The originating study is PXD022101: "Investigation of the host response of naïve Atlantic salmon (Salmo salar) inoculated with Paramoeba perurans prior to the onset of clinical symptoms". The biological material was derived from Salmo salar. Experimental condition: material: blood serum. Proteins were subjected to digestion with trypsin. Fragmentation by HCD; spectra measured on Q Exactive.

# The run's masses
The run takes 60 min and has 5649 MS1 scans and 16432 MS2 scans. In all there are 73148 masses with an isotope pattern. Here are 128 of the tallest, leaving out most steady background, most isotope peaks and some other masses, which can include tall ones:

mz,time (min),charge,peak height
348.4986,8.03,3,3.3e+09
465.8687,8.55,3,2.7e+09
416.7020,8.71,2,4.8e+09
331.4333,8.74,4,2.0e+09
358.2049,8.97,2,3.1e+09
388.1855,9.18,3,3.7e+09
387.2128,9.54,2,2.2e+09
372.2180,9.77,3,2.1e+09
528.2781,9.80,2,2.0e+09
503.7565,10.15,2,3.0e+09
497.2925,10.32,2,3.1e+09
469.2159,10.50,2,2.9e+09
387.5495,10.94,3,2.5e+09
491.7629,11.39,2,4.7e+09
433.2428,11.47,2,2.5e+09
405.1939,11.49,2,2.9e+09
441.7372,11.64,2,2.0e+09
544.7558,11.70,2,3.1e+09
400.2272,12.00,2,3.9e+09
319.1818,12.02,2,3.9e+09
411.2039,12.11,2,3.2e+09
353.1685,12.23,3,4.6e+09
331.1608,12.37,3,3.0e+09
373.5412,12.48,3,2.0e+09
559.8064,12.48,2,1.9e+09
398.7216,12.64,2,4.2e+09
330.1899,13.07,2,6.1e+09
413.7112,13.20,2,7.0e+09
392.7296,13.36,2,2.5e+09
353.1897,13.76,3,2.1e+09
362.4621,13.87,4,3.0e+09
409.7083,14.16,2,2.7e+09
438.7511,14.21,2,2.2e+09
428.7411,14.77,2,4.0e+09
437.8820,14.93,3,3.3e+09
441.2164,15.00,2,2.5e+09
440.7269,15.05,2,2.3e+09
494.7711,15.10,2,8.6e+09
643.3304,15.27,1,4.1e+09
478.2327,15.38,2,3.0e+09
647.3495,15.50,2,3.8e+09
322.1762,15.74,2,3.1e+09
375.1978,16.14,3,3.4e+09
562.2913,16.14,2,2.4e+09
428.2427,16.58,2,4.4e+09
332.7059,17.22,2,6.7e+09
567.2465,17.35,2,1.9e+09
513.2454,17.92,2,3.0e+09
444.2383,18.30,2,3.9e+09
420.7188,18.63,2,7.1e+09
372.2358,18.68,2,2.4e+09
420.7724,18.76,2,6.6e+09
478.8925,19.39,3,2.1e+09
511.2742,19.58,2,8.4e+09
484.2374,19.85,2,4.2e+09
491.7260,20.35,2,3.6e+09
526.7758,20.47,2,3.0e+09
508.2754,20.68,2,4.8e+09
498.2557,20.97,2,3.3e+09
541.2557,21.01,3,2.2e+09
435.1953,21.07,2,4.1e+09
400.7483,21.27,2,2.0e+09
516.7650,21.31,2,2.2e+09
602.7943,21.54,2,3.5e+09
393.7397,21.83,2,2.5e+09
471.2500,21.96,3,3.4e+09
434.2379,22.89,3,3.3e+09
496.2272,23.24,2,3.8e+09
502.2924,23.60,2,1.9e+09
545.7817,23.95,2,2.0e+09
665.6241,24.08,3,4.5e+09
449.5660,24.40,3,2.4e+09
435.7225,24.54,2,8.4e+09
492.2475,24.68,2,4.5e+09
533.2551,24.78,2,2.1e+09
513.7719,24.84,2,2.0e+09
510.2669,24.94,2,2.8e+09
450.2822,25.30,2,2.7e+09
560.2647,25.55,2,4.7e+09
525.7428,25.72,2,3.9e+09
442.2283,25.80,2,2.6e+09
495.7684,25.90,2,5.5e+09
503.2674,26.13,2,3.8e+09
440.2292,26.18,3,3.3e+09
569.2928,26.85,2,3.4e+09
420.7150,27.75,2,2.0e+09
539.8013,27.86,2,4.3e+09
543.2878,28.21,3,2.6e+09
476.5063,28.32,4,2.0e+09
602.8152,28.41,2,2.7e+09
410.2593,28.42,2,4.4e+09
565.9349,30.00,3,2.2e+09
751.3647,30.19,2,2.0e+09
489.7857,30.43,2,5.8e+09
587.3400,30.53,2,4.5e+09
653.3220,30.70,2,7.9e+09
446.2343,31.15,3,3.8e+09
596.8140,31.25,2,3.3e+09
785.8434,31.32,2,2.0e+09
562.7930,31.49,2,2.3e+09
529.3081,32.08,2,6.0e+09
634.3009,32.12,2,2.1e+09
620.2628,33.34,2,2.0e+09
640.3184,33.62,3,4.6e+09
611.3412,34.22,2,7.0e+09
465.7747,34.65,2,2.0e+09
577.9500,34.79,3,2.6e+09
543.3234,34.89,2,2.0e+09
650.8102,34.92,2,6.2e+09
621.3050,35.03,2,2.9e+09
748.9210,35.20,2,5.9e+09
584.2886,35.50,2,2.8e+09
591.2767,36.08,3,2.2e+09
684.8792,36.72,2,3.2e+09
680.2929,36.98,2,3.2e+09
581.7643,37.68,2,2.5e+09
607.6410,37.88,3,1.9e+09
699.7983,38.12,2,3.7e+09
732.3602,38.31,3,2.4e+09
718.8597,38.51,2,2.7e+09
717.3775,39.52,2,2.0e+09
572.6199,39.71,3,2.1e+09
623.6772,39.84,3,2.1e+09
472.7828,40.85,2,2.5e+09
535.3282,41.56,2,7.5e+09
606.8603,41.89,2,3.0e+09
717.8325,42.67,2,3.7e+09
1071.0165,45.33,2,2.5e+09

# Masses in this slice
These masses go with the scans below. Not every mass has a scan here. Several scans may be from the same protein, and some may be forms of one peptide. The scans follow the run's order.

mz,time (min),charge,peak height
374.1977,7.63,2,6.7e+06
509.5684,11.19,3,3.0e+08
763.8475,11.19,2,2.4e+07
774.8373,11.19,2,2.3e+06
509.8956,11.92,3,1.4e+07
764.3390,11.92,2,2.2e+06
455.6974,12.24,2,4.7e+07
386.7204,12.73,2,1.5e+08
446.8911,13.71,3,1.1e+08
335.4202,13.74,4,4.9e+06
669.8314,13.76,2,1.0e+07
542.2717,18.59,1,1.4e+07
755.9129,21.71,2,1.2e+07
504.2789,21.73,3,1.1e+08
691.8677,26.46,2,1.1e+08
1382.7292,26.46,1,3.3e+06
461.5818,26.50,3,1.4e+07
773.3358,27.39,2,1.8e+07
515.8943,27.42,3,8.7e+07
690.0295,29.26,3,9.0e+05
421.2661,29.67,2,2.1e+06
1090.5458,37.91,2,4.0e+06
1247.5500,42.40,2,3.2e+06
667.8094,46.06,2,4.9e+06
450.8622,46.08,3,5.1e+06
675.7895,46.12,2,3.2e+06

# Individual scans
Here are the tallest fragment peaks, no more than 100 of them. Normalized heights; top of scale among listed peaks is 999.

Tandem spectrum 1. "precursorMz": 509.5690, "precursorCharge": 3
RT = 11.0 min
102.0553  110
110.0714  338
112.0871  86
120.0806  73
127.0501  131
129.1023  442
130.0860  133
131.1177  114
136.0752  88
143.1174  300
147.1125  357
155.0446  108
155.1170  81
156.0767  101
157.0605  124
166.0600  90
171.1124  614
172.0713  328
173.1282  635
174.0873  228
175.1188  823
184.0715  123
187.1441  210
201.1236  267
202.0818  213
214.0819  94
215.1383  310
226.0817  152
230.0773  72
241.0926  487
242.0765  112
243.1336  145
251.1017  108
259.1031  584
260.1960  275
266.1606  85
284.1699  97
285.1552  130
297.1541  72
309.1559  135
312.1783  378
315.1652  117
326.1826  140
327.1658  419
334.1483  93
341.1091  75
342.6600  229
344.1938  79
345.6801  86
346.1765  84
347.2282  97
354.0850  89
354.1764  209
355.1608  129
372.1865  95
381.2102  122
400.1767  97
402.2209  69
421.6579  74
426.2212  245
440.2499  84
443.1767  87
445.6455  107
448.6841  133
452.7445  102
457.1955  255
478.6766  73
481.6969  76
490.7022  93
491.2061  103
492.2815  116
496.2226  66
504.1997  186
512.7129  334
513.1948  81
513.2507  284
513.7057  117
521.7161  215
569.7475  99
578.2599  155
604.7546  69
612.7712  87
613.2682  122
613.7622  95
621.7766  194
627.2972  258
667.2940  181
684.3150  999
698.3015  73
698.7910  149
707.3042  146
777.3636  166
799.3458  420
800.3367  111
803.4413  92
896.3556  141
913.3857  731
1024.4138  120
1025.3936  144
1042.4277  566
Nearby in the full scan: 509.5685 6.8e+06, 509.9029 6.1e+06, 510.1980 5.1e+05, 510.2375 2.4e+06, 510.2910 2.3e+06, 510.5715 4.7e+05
Best match: IGNSLENDGNSNHR
Probability correct: 99%
From: Uncharacterized protein isoform X1 (LOC106605344, A0A1S3RWS0)
Fragment annotation:
mz,ion
102.06,E immonium
110.07,H immonium
112.09,R-NH3 immonium
143.12,a2
171.11,b2
172.07,int GN
173.13,int SL-CO
174.09,int NS-CO
175.12,y1
184.07,int NS-H2O
201.12,int SL
202.08,int NS
215.14,int LE-CO
230.08,int ND
241.09,int GNS-H2O
243.13,int LE
259.10,int GNS
285.16,b3
297.15,int NSL-H2O
312.18,y2
315.17,int NSL
334.15,y6-NH3 2+
342.66,y6 2+
344.19,a4
354.18,b4-H2O
355.16,b4-NH3
372.19,b4
400.18,y7 2+
426.22,y3
448.68,y8-NH3 2+
457.20,y8 2+
496.22,y4-NH3
512.71,y9-H2O 2+
513.25,y4
521.72,y9 2+
569.75,y10-NH3 2+
578.26,y10 2+
612.77,y11-H2O 2+
613.27,y11-NH3 2+
621.78,y11 2+
627.30,y5
667.29,y6-NH3
684.32,y6
698.30,y13-H2O 2+
698.79,y13-NH3 2+
707.30,y13 2+
799.35,y7
896.36,y8-NH3
913.39,y8
1024.41,y9-H2O
1025.39,y9-NH3
1042.43,y9

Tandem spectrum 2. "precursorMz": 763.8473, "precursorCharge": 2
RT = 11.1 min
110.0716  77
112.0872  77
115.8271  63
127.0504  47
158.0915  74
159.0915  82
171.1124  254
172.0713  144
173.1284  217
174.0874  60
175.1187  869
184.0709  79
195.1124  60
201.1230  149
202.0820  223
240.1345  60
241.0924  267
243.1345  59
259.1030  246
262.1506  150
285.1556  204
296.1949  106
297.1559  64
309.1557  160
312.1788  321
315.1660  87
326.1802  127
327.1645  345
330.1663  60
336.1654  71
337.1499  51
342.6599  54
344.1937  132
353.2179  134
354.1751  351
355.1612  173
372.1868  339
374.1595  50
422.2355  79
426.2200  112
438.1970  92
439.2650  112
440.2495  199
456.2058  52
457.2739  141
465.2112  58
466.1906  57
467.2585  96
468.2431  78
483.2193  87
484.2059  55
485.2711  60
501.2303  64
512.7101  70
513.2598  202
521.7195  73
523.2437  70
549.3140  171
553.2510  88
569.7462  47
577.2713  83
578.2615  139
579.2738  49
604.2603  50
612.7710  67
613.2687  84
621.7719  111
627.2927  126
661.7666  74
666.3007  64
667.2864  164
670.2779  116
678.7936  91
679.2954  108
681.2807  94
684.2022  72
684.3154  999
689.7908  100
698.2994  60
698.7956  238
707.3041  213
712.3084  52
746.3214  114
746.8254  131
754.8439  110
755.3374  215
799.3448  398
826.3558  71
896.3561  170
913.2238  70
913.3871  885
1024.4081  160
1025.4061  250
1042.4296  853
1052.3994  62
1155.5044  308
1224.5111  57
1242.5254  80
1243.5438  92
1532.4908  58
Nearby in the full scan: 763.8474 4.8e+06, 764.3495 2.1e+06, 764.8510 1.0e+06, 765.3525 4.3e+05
The same neutral mass as scan 1, at another charge and at about the same time. Recurring here: that scan's y6, y7, y8, y9, y9 2+, y10 2+, y11 2+ and y13 2+.
Best match: IGNSLENDGNSNHR
Probability correct: 99%
From: Uncharacterized protein isoform X1 (LOC106605344, A0A1S3RWS0)
Fragment annotation:
mz,ion
110.07,H immonium
112.09,R-NH3 immonium
158.09,y1-NH3
171.11,b2
172.07,int GN
173.13,int SL-CO
174.09,int NS-CO
175.12,y1
184.07,int NS-H2O
201.12,int SL
202.08,int NS
241.09,int GNS-H2O
243.13,int LE
259.10,int GNS
285.16,b3
297.16,int NSL-H2O
312.18,y2
315.17,int NSL
330.17,int SLE
344.19,a4
354.18,b4-H2O
355.16,b4-NH3
372.19,b4
426.22,y3
457.27,a5
467.26,b5-H2O
468.24,b5-NH3
485.27,b5
512.71,y9-H2O 2+
513.26,y4
521.72,y9 2+
569.75,y10-NH3 2+
578.26,y10 2+
612.77,y11-H2O 2+
613.27,y11-NH3 2+
621.77,y11 2+
627.29,y5
666.30,y6-H2O
667.29,y6-NH3
670.28,y12-NH3 2+
678.79,y12 2+
679.30,y12 2+ isotope
684.32,y6
698.30,y13-H2O 2+
698.80,y13-NH3 2+
707.30,y13 2+
754.84,parent-H2O 2+
755.34,parent-NH3 2+
799.34,y7
826.36,b8-NH3
896.36,y8-NH3
913.39,y8
1024.41,y9-H2O
1025.41,y9-NH3
1042.43,y9
1155.50,y10
1224.51,y11-H2O
1242.53,y11

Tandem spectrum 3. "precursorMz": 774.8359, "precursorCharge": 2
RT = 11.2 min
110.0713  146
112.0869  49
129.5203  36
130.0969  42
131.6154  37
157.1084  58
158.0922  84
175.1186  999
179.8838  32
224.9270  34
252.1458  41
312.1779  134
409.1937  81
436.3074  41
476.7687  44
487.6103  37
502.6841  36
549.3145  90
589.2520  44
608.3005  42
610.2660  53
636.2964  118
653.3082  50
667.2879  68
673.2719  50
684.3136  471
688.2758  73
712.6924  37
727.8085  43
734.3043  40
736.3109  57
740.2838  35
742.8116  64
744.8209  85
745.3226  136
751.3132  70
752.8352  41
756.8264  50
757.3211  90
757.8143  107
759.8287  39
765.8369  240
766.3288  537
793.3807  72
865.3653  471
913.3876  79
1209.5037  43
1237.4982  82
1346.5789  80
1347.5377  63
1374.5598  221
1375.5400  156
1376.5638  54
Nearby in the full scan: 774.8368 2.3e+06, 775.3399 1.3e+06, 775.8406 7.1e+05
Best match: no confident match

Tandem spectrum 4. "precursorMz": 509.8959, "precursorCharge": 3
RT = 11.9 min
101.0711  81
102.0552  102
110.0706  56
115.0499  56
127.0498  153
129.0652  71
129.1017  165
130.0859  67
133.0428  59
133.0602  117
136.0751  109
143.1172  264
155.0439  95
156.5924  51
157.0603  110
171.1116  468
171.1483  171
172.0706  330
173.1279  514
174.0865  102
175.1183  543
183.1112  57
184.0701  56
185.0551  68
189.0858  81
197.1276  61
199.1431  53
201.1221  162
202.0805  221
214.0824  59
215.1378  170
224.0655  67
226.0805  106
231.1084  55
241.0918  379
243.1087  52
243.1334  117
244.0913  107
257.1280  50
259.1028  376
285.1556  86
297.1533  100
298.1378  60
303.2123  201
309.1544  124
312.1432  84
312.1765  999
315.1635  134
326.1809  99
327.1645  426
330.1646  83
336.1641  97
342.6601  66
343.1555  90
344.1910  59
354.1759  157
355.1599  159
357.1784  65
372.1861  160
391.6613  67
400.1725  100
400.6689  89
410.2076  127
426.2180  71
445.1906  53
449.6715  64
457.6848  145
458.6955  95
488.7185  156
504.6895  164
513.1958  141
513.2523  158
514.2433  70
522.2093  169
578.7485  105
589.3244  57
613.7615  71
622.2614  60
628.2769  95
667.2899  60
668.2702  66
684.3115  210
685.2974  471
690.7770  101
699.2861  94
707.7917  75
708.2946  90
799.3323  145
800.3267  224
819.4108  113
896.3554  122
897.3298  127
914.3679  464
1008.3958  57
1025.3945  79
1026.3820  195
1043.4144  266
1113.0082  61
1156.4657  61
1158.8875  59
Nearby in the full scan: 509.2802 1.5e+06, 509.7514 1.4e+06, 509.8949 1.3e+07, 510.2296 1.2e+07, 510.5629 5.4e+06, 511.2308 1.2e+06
Compared with scan 1, the neutral mass is about 0.98 Da heavier. Shared peaks include that scan's b2, b3, b4, y1, y2, y3 and y4. Moved by the same mass, divided by the ion's charge: that scan's y5 to 628.28, y6 to 685.30, y6 2+ to 343.16, y7 to 800.33, y7 2+ to 400.67.
Best match: IGNSLENDGN[+0.9840]SNHR
Probability correct: 95%
From: Uncharacterized protein isoform X1 (LOC106605344, A0A1S3RWS0)
Fragment annotation:
mz,ion
102.06,E immonium
110.07,H immonium
143.12,a2
156.59,y2 2+
171.11,b2
172.07,int GN
173.13,int SL-CO
174.09,int NS-CO
175.12,y1
183.11,int SL-H2O
184.07,int NS-H2O
201.12,int SL
202.08,int NS
215.14,int LE-CO
226.08,int EN-H2O
241.09,int GNS-H2O
243.13,int LE
244.09,int EN
257.13,y4 2+
259.10,int GNS
285.16,b3
297.15,int NSL-H2O
312.18,y2
315.16,int NSL
330.16,int SLE
343.16,y6 2+
344.19,a4
354.18,b4-H2O
355.16,b4-NH3
357.18,int LEN
372.19,b4
391.66,y7-H2O 2+
400.67,y7 2+
426.22,y3
457.68,y8 2+
513.20,y9-H2O 2+
513.25,y4
522.21,y9 2+
578.75,y10 2+
613.76,y11-NH3 2+
622.26,y11 2+
628.28,y5
667.29,y6-H2O
668.27,y6-NH3
685.30,y6
699.29,y13-NH3 2+
707.79,y13 2+
708.29,y13 2+ isotope
800.33,y7
896.36,y8-H2O
897.33,y8-NH3
914.37,y8
1025.39,y9-H2O
1026.38,y9-NH3
1043.41,y9

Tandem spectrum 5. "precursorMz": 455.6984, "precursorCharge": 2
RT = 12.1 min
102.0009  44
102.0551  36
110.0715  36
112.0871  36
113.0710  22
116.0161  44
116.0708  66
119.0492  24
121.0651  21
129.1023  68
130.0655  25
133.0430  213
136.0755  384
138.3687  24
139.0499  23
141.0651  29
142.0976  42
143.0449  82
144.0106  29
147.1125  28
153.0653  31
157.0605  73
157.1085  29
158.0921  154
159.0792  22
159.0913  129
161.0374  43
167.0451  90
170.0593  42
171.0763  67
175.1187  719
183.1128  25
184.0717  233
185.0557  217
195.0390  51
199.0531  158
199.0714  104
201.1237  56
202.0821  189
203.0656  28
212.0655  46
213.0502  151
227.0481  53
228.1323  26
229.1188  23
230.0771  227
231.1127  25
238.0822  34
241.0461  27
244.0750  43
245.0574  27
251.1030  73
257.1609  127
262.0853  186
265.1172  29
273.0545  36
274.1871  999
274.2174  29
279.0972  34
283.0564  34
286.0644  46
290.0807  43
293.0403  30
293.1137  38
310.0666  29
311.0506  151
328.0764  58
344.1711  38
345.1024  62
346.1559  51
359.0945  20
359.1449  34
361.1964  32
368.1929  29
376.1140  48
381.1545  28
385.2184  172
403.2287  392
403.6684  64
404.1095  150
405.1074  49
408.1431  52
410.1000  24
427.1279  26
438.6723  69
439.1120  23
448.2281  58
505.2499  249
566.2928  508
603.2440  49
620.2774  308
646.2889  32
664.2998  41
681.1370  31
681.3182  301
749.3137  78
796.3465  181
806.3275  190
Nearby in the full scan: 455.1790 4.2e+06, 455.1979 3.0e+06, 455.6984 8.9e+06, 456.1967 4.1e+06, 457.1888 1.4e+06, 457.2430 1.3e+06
Best match: NDDYEVR
Probability correct: 99%
From: Heme-binding protein 1 (HEBP2, B5XAZ1)
Fragment annotation:
mz,ion
102.06,E immonium
112.09,R-NH3 immonium
136.08,Y immonium
157.11,y1-H2O
158.09,y1-NH3
175.12,y1
201.12,int EV-CO
202.08,a2
212.07,b2-H2O
213.05,b2-NH3
229.12,int EV
230.08,b2
251.10,int DY-CO
257.16,y2-NH3
265.12,int YE-CO
274.19,y2
279.10,int DY
293.11,int YE
328.08,b3-NH3
345.10,b3
385.22,y3-H2O
403.23,y3
566.29,y4
681.32,y5
796.35,y6

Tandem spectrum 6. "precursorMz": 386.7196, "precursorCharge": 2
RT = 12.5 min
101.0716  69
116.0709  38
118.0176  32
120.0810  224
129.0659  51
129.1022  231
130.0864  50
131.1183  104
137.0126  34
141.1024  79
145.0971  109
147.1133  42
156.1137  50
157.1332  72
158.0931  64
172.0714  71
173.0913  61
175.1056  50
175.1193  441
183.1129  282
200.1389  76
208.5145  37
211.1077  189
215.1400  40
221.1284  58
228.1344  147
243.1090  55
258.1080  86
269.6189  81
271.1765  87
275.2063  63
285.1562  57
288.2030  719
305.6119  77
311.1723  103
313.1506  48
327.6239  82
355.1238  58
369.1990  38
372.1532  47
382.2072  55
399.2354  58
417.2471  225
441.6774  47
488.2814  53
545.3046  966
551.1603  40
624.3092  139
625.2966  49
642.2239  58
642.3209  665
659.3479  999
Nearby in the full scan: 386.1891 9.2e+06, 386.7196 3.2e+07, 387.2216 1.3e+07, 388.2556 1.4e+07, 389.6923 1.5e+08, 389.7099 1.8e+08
Best match: LNGAEIR
Probability correct: 50%
Also possible: INGAEIR [50%]
The sequence fits with Ile and with Leu.
From: Uncharacterized protein isoform X1 (LOC106605344, A0A1S3RWS0)
Fragment annotation (top candidate):
mz,ion
101.07,int GA-CO
129.07,int GA
158.09,y1-NH3
172.07,int NG
175.12,y1
200.14,a2
211.11,b2-NH3
228.13,b2
243.11,int NGA
258.11,int GAE
271.18,y2-NH3
285.16,b3
288.20,y2
372.15,int NGAE
399.24,y3-H2O
417.25,y3
488.28,y4
545.30,y5
642.32,y6-NH3
659.35,y6

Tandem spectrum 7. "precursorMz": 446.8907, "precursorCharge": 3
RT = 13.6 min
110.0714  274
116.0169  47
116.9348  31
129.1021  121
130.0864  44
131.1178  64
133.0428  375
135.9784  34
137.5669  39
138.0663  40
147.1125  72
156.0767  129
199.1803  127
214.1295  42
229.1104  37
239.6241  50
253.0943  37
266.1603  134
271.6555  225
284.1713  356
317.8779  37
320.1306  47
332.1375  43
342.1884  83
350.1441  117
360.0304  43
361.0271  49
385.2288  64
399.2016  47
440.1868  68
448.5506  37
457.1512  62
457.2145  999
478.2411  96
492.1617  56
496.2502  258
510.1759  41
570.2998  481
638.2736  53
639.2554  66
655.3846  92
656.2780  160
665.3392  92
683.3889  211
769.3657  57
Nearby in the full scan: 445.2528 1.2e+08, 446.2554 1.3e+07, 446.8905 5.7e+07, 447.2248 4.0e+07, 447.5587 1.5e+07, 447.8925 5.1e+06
Best match: RGQDILC[+57.0215]PDHK
Probability correct: 99%
From: Uncharacterized protein isoform X1 (LOC106605344, A0A1S3RWS0)
Fragment annotation:
mz,ion
110.07,H immonium
129.10,y1-H2O
130.09,y1-NH3
133.04,C(cam) immonium
147.11,y1
214.13,b2
229.11,b4 2+
239.62,y4-H2O 2+
253.09,int DH
266.16,y2-H2O
284.17,y2
320.13,y5-NH3 2+
342.19,b3
350.14,int PDH
399.20,y3
440.19,b4-NH3
457.21,b4
478.24,y4-H2O
496.25,y4
510.18,int C[+57.0215]PDH
570.30,b5
638.27,y5-H2O
639.26,y5-NH3
655.38,a6
656.28,y5
683.39,b6
769.37,y6

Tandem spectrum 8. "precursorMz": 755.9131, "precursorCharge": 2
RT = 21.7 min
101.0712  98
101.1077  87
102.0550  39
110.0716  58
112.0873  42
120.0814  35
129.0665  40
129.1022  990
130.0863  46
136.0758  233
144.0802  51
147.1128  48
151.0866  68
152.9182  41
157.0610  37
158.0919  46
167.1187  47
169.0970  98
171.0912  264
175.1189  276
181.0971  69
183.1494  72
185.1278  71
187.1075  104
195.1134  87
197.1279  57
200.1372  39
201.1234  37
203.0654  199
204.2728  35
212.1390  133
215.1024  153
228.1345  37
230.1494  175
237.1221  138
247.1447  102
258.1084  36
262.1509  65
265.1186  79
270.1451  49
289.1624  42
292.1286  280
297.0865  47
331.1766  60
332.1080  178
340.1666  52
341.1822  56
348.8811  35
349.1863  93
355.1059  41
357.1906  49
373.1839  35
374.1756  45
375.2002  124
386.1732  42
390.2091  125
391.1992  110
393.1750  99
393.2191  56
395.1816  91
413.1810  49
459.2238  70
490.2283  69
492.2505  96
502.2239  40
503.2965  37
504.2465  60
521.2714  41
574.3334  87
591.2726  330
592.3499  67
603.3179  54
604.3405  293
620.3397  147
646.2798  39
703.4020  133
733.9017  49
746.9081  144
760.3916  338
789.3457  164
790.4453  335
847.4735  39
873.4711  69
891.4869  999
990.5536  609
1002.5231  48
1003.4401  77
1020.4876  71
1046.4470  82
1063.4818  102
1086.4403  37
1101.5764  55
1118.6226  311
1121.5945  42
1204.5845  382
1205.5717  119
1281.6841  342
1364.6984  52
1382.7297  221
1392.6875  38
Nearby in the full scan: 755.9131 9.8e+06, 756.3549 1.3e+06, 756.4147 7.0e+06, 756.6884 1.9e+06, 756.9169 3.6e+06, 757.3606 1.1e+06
Best match: KTYQVTSVTITNR
Probability correct: 99%
From: Uncharacterized protein isoform X1 (LOC106605344, A0A1S3RWS0)
Fragment annotation:
mz,ion
101.07,Q immonium
101.11,a1
112.09,R-NH3 immonium
136.08,Y immonium
158.09,y1-NH3
169.10,int SV-H2O
175.12,y1
187.11,int SV
200.14,int QV-CO
201.12,int VT
212.14,b2-H2O
228.13,int QV
230.15,b2
237.12,int TY-CO
265.12,int TY
289.16,y2
292.13,int YQ
373.18,y3-NH3
375.20,b3-H2O
390.21,y3
391.20,int YQV
393.18,int TYQ
393.22,b3
503.30,y4
504.25,b4-NH3
521.27,b4
603.32,b5-NH3
604.34,y5
620.34,b5
703.40,y6
746.91,parent-H2O 2+
790.45,y7
873.47,y8-H2O
891.49,y8
990.55,y9
1101.58,y10-NH3
1118.62,y10
1281.68,y11
1364.70,y12-H2O
1382.73,y12

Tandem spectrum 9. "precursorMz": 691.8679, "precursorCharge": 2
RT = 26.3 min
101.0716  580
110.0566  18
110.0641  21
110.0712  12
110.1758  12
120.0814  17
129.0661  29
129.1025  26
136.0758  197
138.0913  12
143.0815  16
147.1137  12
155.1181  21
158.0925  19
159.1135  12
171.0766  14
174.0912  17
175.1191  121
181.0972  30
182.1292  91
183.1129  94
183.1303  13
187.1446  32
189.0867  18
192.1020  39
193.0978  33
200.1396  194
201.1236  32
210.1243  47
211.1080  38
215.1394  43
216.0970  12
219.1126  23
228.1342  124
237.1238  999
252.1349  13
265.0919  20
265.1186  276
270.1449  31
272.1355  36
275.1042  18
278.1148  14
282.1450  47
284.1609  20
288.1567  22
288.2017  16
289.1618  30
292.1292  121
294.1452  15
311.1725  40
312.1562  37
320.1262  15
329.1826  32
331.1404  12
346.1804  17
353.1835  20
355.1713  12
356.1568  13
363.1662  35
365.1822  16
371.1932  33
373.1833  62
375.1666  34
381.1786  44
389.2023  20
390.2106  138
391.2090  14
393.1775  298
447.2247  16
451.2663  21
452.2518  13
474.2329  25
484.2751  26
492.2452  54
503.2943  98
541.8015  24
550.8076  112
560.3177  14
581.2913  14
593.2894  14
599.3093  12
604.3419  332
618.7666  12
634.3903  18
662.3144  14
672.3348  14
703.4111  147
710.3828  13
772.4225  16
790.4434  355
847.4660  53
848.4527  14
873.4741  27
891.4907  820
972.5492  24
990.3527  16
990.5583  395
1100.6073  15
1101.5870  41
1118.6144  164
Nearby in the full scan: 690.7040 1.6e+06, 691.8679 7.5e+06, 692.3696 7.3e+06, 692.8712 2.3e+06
Relative to scan 8, the neutral mass is about 128.09 Da lighter. Shared peaks include scan 8's y3, y4, y5, y6, y7, y8, y9 and y10. Moved by the same mass: that scan's b4 to 393.18 (b3 here), b5 to 492.25 (b4 here).
Best match: TYQVTSVTITNR
Probability correct: 99%
From: Uncharacterized protein isoform X1 (LOC106605344, A0A1S3RWS0)
Fragment annotation:
mz,ion
101.07,Q immonium
136.08,Y immonium
158.09,y1-NH3
171.08,int TS-H2O
175.12,y1
183.11,int VT-H2O
187.14,int TI-CO
189.09,int TS
200.14,int QV-CO
201.12,int VT
215.14,int TI
216.10,int TN
228.13,int QV
237.12,a2
265.12,b2
270.14,int VTS-H2O
272.14,y2-NH3
288.16,int VTS
289.16,y2
292.13,int YQ
311.17,int QVT-H2O
329.18,int QVT
365.18,a3
373.18,y3-NH3
375.17,b3-H2O
389.20,int TSVT
390.21,y3
393.18,b3
474.23,b4-H2O
492.25,b4
503.29,y4
550.81,y10-H2O 2+
593.29,b5
604.34,y5
662.31,b6-H2O
703.41,y6
790.44,y7
873.47,y8-H2O
891.49,y8
972.55,y9-H2O
990.56,y9
1100.61,y10-H2O
1101.59,y10-NH3
1118.61,y10

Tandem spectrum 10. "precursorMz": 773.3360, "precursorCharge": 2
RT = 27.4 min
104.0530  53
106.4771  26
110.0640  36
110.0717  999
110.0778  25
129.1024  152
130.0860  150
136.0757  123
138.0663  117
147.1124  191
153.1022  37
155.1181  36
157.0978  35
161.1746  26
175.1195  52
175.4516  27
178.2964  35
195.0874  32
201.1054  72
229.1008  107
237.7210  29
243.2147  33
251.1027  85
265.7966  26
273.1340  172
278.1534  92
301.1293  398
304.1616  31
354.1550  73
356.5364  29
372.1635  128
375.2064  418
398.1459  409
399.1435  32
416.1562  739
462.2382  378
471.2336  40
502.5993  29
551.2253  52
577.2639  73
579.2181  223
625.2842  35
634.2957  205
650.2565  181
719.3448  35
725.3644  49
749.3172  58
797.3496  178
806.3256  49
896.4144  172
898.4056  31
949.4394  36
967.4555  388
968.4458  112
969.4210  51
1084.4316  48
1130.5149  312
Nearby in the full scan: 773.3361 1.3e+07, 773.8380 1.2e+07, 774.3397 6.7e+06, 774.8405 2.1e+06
Best match: DYHYAVGYDSPMK
Probability correct: 99%
From: Heme-binding protein 1 (HEBP2, B5XAZ1)
Fragment annotation:
mz,ion
104.05,M immonium
110.07,H immonium
129.10,y1-H2O
130.09,y1-NH3
136.08,Y immonium
147.11,y1
157.10,int VG
201.11,int PM-CO
229.10,int PM
251.10,a2
273.13,int YH-CO
278.15,y2
301.13,int YH
372.16,int HYA
375.21,y3
398.15,b3-H2O
416.16,b3
462.24,y4
471.23,int HYAV
551.23,a4
577.26,y5
579.22,b4
625.28,y11-H2O 2+
634.30,y11 2+
650.26,b5
749.32,b6
797.35,y7
896.41,y8
949.44,y9-H2O
967.46,y9
1084.43,b9
1130.51,y10

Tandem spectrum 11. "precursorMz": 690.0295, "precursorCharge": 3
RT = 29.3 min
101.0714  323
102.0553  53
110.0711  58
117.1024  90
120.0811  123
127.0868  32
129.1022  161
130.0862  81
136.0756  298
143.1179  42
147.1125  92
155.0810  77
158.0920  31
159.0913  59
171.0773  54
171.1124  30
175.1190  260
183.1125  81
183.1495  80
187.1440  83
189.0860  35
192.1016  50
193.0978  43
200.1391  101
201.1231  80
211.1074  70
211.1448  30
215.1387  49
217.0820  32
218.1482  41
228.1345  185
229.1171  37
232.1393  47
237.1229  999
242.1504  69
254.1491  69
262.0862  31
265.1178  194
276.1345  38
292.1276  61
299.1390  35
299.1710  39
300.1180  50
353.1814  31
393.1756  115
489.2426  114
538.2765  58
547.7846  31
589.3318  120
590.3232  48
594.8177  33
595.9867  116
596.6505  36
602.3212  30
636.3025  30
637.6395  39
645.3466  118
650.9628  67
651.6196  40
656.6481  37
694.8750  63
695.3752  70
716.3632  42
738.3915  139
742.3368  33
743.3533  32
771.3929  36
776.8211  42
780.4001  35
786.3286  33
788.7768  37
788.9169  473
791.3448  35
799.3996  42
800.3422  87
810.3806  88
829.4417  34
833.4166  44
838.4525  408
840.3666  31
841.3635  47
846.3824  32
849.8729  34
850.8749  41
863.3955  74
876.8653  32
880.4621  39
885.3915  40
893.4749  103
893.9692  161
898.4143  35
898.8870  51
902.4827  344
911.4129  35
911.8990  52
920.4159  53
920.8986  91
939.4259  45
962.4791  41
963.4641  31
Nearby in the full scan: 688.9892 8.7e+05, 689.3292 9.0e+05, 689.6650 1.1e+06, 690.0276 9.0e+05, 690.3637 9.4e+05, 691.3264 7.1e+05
Relative to scan 9, this peptide measures about 685.35 Da heavier. Recurring here: scan 9's b2, b3 and y1.
Best match: TYQVTSVTITNRDTLAER
Probability correct: 99%
From: Uncharacterized protein isoform X1 (LOC106605344, A0A1S3RWS0)
Fragment annotation:
mz,ion
101.07,Q immonium
102.06,E immonium
136.08,Y immonium
158.09,y1-NH3
171.08,int TS-H2O
175.12,y1
183.11,int VT-H2O
187.14,int TI-CO
189.09,int TS
200.14,int QV-CO
201.12,int VT
215.14,int TI
217.08,int DT
228.13,int QV
237.12,a2
265.12,b2
292.13,int YQ
393.18,b3
538.28,y9 2+
589.33,y5
594.82,y10 2+
645.35,y11 2+
694.88,y12 2+
695.38,y12 2+ isotope
738.39,y13 2+
780.40,y14-NH3 2+
788.92,y14 2+
829.44,y15-H2O 2+
838.45,y15 2+
893.47,y16-H2O 2+
893.97,y16-NH3 2+
902.48,y16 2+

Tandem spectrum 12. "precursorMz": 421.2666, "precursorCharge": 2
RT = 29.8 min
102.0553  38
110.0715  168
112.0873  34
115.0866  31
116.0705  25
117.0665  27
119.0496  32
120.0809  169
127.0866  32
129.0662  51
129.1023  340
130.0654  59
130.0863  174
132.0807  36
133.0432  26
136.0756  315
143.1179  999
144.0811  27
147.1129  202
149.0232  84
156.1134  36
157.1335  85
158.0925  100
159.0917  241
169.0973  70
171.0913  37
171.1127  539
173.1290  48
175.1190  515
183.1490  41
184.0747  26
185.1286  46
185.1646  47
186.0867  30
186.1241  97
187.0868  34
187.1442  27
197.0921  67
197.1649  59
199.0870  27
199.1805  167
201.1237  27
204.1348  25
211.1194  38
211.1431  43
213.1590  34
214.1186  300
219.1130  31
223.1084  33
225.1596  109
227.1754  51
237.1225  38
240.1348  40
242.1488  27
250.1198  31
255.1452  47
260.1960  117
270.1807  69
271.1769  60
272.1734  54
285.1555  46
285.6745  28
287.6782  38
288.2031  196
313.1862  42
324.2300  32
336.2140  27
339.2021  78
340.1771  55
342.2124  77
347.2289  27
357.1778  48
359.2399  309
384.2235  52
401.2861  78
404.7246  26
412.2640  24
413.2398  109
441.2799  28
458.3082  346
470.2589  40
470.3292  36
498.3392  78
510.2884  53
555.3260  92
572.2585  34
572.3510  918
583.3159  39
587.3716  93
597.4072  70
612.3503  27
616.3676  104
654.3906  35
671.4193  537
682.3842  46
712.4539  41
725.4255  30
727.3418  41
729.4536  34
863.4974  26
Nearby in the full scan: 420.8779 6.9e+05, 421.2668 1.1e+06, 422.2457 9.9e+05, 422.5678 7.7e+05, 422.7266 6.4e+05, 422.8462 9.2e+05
Best match: GLVNVALR
Probability correct: 99%
From: Uncharacterized protein isoform X1 (LOC106605344, A0A1S3RWS0)
Fragment annotation:
mz,ion
112.09,R-NH3 immonium
143.12,a2
157.13,int AL-CO
158.09,y1-NH3
171.11,b2
175.12,y1
185.13,int AL
185.16,int LV-CO
186.12,int VN-CO
213.16,int LV
214.12,int VN
270.18,b3
271.18,y2-NH3
285.16,int NVA
288.20,y2
313.19,int VNV
336.21,y6 2+
342.21,y3-NH3
359.24,y3
384.22,b4
412.26,parent-H2O 2+
441.28,y4-NH3
458.31,y4
555.33,y5-NH3
572.35,y5
654.39,y6-NH3
671.42,y6

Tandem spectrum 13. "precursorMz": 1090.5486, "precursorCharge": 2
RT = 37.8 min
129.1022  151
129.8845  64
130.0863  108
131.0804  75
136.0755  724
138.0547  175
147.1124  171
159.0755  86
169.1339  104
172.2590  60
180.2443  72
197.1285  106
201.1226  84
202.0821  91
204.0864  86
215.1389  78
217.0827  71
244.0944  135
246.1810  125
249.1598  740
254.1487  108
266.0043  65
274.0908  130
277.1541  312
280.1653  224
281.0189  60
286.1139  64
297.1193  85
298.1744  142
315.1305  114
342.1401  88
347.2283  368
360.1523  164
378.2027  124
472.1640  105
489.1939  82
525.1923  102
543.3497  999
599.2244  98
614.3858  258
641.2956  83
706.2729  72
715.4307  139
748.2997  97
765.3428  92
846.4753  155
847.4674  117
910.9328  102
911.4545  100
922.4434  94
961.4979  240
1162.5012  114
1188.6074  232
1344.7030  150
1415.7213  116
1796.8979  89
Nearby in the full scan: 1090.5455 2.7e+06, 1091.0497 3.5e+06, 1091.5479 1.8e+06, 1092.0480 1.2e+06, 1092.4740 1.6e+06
Best match: YITGSNEAGVNIDMTAPVTVK
Probability correct: 99%
From: Heme-binding protein 1 (HEBP2, B5XAZ1)
Fragment annotation:
mz,ion
129.10,y1-H2O
130.09,y1-NH3
131.08,int TG-CO
136.08,Y immonium
147.11,y1
159.08,int TG
169.13,int PV-CO
197.13,int PV
201.12,int VT
202.08,int SN
215.14,int IT
244.09,int NE
246.18,y2
249.16,a2
277.15,b2
280.17,int PVT-H2O
297.12,int NEA-H2O
298.17,int PVT
315.13,int NEA
347.23,y3
360.15,int TGSN
378.20,b3
543.35,y5
614.39,y6
715.43,y7
765.34,b7
846.48,y8
961.50,y9
1344.70,y13

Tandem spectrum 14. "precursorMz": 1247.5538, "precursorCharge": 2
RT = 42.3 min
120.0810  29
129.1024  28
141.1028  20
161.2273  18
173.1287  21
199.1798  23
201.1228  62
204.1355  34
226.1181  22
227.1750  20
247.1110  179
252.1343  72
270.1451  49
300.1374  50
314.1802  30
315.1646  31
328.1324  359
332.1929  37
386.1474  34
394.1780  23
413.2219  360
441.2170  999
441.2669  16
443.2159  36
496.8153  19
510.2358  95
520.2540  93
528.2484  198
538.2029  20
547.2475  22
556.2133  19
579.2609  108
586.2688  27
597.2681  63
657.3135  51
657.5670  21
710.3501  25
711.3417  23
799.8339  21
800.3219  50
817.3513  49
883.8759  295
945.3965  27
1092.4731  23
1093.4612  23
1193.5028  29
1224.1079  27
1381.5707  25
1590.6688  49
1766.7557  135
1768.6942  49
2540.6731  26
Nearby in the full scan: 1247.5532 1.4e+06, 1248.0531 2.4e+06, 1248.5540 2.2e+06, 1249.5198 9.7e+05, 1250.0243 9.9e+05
Best match: C[+39.9949]ALISSIPAGC[+57.0215]STTFQC[+57.0215]HGMQGK
Probability correct: 70%
From: Uncharacterized protein isoform X1 (LOC106605344, A0A1S3RWS0), if the peptide is right
Fragment annotation:
mz,ion
120.08,F immonium
129.10,y1-H2O
173.13,int IS-CO
199.18,int LI-CO
201.12,int IS
204.14,y2
226.12,int PAG
227.18,int LI
300.14,a3
314.18,y3-H2O
315.16,y3-NH3
328.13,b3
332.19,y3
386.15,int PAGC[+57.0215]
413.22,a4
441.22,b4
510.24,b5-H2O
520.25,y5
528.25,b5
597.27,b6-H2O
657.31,y6
710.35,b7-H2O
799.83,y14 2+
800.32,y7-NH3
817.35,y7
883.88,y16 2+
945.40,y8
1092.47,y9
1766.76,y16

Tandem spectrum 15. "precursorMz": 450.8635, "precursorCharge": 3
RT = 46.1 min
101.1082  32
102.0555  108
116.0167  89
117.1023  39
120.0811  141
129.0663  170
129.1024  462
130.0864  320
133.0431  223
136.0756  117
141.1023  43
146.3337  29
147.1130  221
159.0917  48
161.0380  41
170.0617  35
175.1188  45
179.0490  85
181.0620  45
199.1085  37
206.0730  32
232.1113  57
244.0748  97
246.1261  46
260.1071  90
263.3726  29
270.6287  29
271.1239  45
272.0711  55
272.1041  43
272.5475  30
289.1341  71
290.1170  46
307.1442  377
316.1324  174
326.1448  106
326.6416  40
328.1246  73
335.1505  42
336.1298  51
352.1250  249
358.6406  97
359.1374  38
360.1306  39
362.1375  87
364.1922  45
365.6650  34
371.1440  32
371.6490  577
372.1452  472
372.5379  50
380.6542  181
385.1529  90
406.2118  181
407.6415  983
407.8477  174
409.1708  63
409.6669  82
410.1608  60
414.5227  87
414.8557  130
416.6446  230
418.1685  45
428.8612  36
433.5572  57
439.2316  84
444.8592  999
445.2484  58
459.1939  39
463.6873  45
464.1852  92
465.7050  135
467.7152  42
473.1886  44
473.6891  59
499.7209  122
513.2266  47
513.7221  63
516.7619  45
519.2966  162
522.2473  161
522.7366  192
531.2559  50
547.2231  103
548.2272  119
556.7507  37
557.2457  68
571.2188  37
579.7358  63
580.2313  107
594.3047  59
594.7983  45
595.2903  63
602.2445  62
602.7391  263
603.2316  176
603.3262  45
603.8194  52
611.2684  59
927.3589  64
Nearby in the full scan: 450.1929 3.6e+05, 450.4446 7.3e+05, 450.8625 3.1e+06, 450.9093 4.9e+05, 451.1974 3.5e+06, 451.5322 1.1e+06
Best match: EC[+57.0215]LLYDLVC[+57.0215]K + a calcium ion in place of two protons (+37.947 Da) (site open)
Probability correct: 90%
From: Heme-binding protein 1 (HEBP2, B5XAZ1)
Fragment annotation:
mz,ion
101.11,K immonium
102.06,a1
129.10,y1-H2O
130.09,y1-NH3
133.04,C(cam) immonium
136.08,Y immonium
147.11,y1
272.07,b2-H2O
289.13,y2-H2O
290.12,y2-NH3
307.14,y2
328.12,y5-NH3 2+
385.15,b3-H2O
406.21,y3
407.85,y9 3+
418.17,y6 2+
444.86,parent-H2O 3+
465.71,y7-H2O 2+
519.30,y4
522.25,y8-H2O 2+
522.74,y8-NH3 2+
531.26,y8 2+
611.27,y9 2+
927.36,b7-H2O

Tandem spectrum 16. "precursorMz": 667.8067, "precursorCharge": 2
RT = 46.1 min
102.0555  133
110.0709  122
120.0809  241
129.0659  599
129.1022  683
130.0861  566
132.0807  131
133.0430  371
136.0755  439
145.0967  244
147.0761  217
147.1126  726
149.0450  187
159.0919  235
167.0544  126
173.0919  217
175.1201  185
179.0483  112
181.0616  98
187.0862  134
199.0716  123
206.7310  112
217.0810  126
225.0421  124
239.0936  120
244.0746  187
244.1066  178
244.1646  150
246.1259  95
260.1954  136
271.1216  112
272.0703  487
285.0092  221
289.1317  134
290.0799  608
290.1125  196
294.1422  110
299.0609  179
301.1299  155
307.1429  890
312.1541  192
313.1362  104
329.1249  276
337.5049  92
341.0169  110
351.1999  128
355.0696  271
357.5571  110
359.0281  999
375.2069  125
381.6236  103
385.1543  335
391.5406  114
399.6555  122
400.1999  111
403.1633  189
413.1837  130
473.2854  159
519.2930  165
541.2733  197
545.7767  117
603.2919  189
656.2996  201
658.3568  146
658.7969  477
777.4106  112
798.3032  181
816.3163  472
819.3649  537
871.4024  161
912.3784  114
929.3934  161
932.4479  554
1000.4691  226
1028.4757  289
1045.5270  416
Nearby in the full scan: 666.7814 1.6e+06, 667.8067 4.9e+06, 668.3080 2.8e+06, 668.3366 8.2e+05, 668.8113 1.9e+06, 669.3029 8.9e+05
Against scan 15, this peptide measures about 15.97 Da lighter. Shared peaks include scan 15's y1, y2 and y4. Moved by the same mass, divided by the ion's charge: scan 15's y9 2+ to 603.29.
Best match: EC[+57.0215]LLYDLVC[+57.0215]K with a sodium ion in place of a proton (+21.982 Da); the site is not settled
Probability correct: 90%
From: Heme-binding protein 1 (HEBP2, B5XAZ1)
Fragment annotation:
mz,ion
102.06,a1
129.10,y1-H2O
130.09,y1-NH3
133.04,C(cam) immonium
136.08,Y immonium
147.11,y1
272.07,b2-H2O
289.13,y2-H2O
290.08,b2
290.11,y2-NH3
307.14,y2
385.15,b3-H2O
403.16,b3
519.29,y4
603.29,y9 2+
656.30,y5
658.80,parent-H2O 2+
798.30,b6-H2O
816.32,b6
819.36,y6
929.39,b7
932.45,y7
1000.47,a8
1028.48,b8
1045.53,y8

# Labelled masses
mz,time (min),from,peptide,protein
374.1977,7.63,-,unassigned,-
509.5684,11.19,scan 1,IGNSLENDGNSNHR,Uncharacterized protein isoform X1 (A0A1S3RWS0)
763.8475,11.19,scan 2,IGNSLENDGNSNHR,Uncharacterized protein isoform X1 (A0A1S3RWS0)
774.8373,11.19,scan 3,unassigned,-
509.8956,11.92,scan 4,IGNSLENDGN[+0.9840]SNHR,Uncharacterized protein isoform X1 (A0A1S3RWS0)
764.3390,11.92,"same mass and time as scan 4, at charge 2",IGNSLENDGN[+0.9840]SNHR,Uncharacterized protein isoform X1 (A0A1S3RWS0)
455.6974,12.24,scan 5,NDDYEVR,HEBP2
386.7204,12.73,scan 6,LNGAEIR (I or L uncertain),Uncharacterized protein isoform X1 (A0A1S3RWS0)
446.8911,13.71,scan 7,RGQDILC[+57.0215]PDHK,Uncharacterized protein isoform X1 (A0A1S3RWS0)
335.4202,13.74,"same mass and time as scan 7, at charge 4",RGQDILC[+57.0215]PDHK,Uncharacterized protein isoform X1 (A0A1S3RWS0)
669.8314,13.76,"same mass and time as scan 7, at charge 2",RGQDILC[+57.0215]PDHK,Uncharacterized protein isoform X1 (A0A1S3RWS0)
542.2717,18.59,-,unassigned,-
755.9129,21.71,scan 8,KTYQVTSVTITNR,Uncharacterized protein isoform X1 (A0A1S3RWS0)
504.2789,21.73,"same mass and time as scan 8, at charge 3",KTYQVTSVTITNR,Uncharacterized protein isoform X1 (A0A1S3RWS0)
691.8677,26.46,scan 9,TYQVTSVTITNR,Uncharacterized protein isoform X1 (A0A1S3RWS0)
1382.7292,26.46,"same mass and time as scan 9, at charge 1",TYQVTSVTITNR,Uncharacterized protein isoform X1 (A0A1S3RWS0)
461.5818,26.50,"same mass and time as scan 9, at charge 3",TYQVTSVTITNR,Uncharacterized protein isoform X1 (A0A1S3RWS0)
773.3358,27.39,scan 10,DYHYAVGYDSPMK,HEBP2
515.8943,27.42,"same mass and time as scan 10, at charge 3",DYHYAVGYDSPMK,HEBP2
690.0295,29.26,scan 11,TYQVTSVTITNRDTLAER,Uncharacterized protein isoform X1 (A0A1S3RWS0)
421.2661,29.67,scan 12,GLVNVALR,Uncharacterized protein isoform X1 (A0A1S3RWS0)
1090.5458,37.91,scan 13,YITGSNEAGVNIDMTAPVTVK,HEBP2
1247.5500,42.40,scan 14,C[+39.9949]ALISSIPAGC[+57.0215]STTFQC[+57.0215]HGMQGK (uncertain),"Uncharacterized protein isoform X1 (A0A1S3RWS0), if the peptide is right"
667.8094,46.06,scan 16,"EC[+57.0215]LLYDLVC[+57.0215]K plus a sodium ion in place of a proton (+21.982 Da), site not determined",HEBP2
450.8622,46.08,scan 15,EC[+57.0215]LLYDLVC[+57.0215]K + a calcium ion in place of two protons (+37.947 Da) (site open),HEBP2
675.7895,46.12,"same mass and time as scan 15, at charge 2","EC[+57.0215]LLYDLVC[+57.0215]K plus a calcium ion in place of two protons (+37.947 Da), site not determined",HEBP2

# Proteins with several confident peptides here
- Scans 1, 2, 4, 6, 7, 8, 9, 11 and 12: 7 peptides of Uncharacterized protein isoform X1 (LOC106605344, A0A1S3RWS0). These scans cover residues 22-29, 77-116 and 345-355 of its 530 residues. Scan 14 may belong here too.
- Scans 5, 10, 13, 15 and 16: 4 peptides of Heme-binding protein 1 (HEBP2, B5XAZ1). These scans cover residues 34-50, 81-101 and 181-193 of its 215 residues.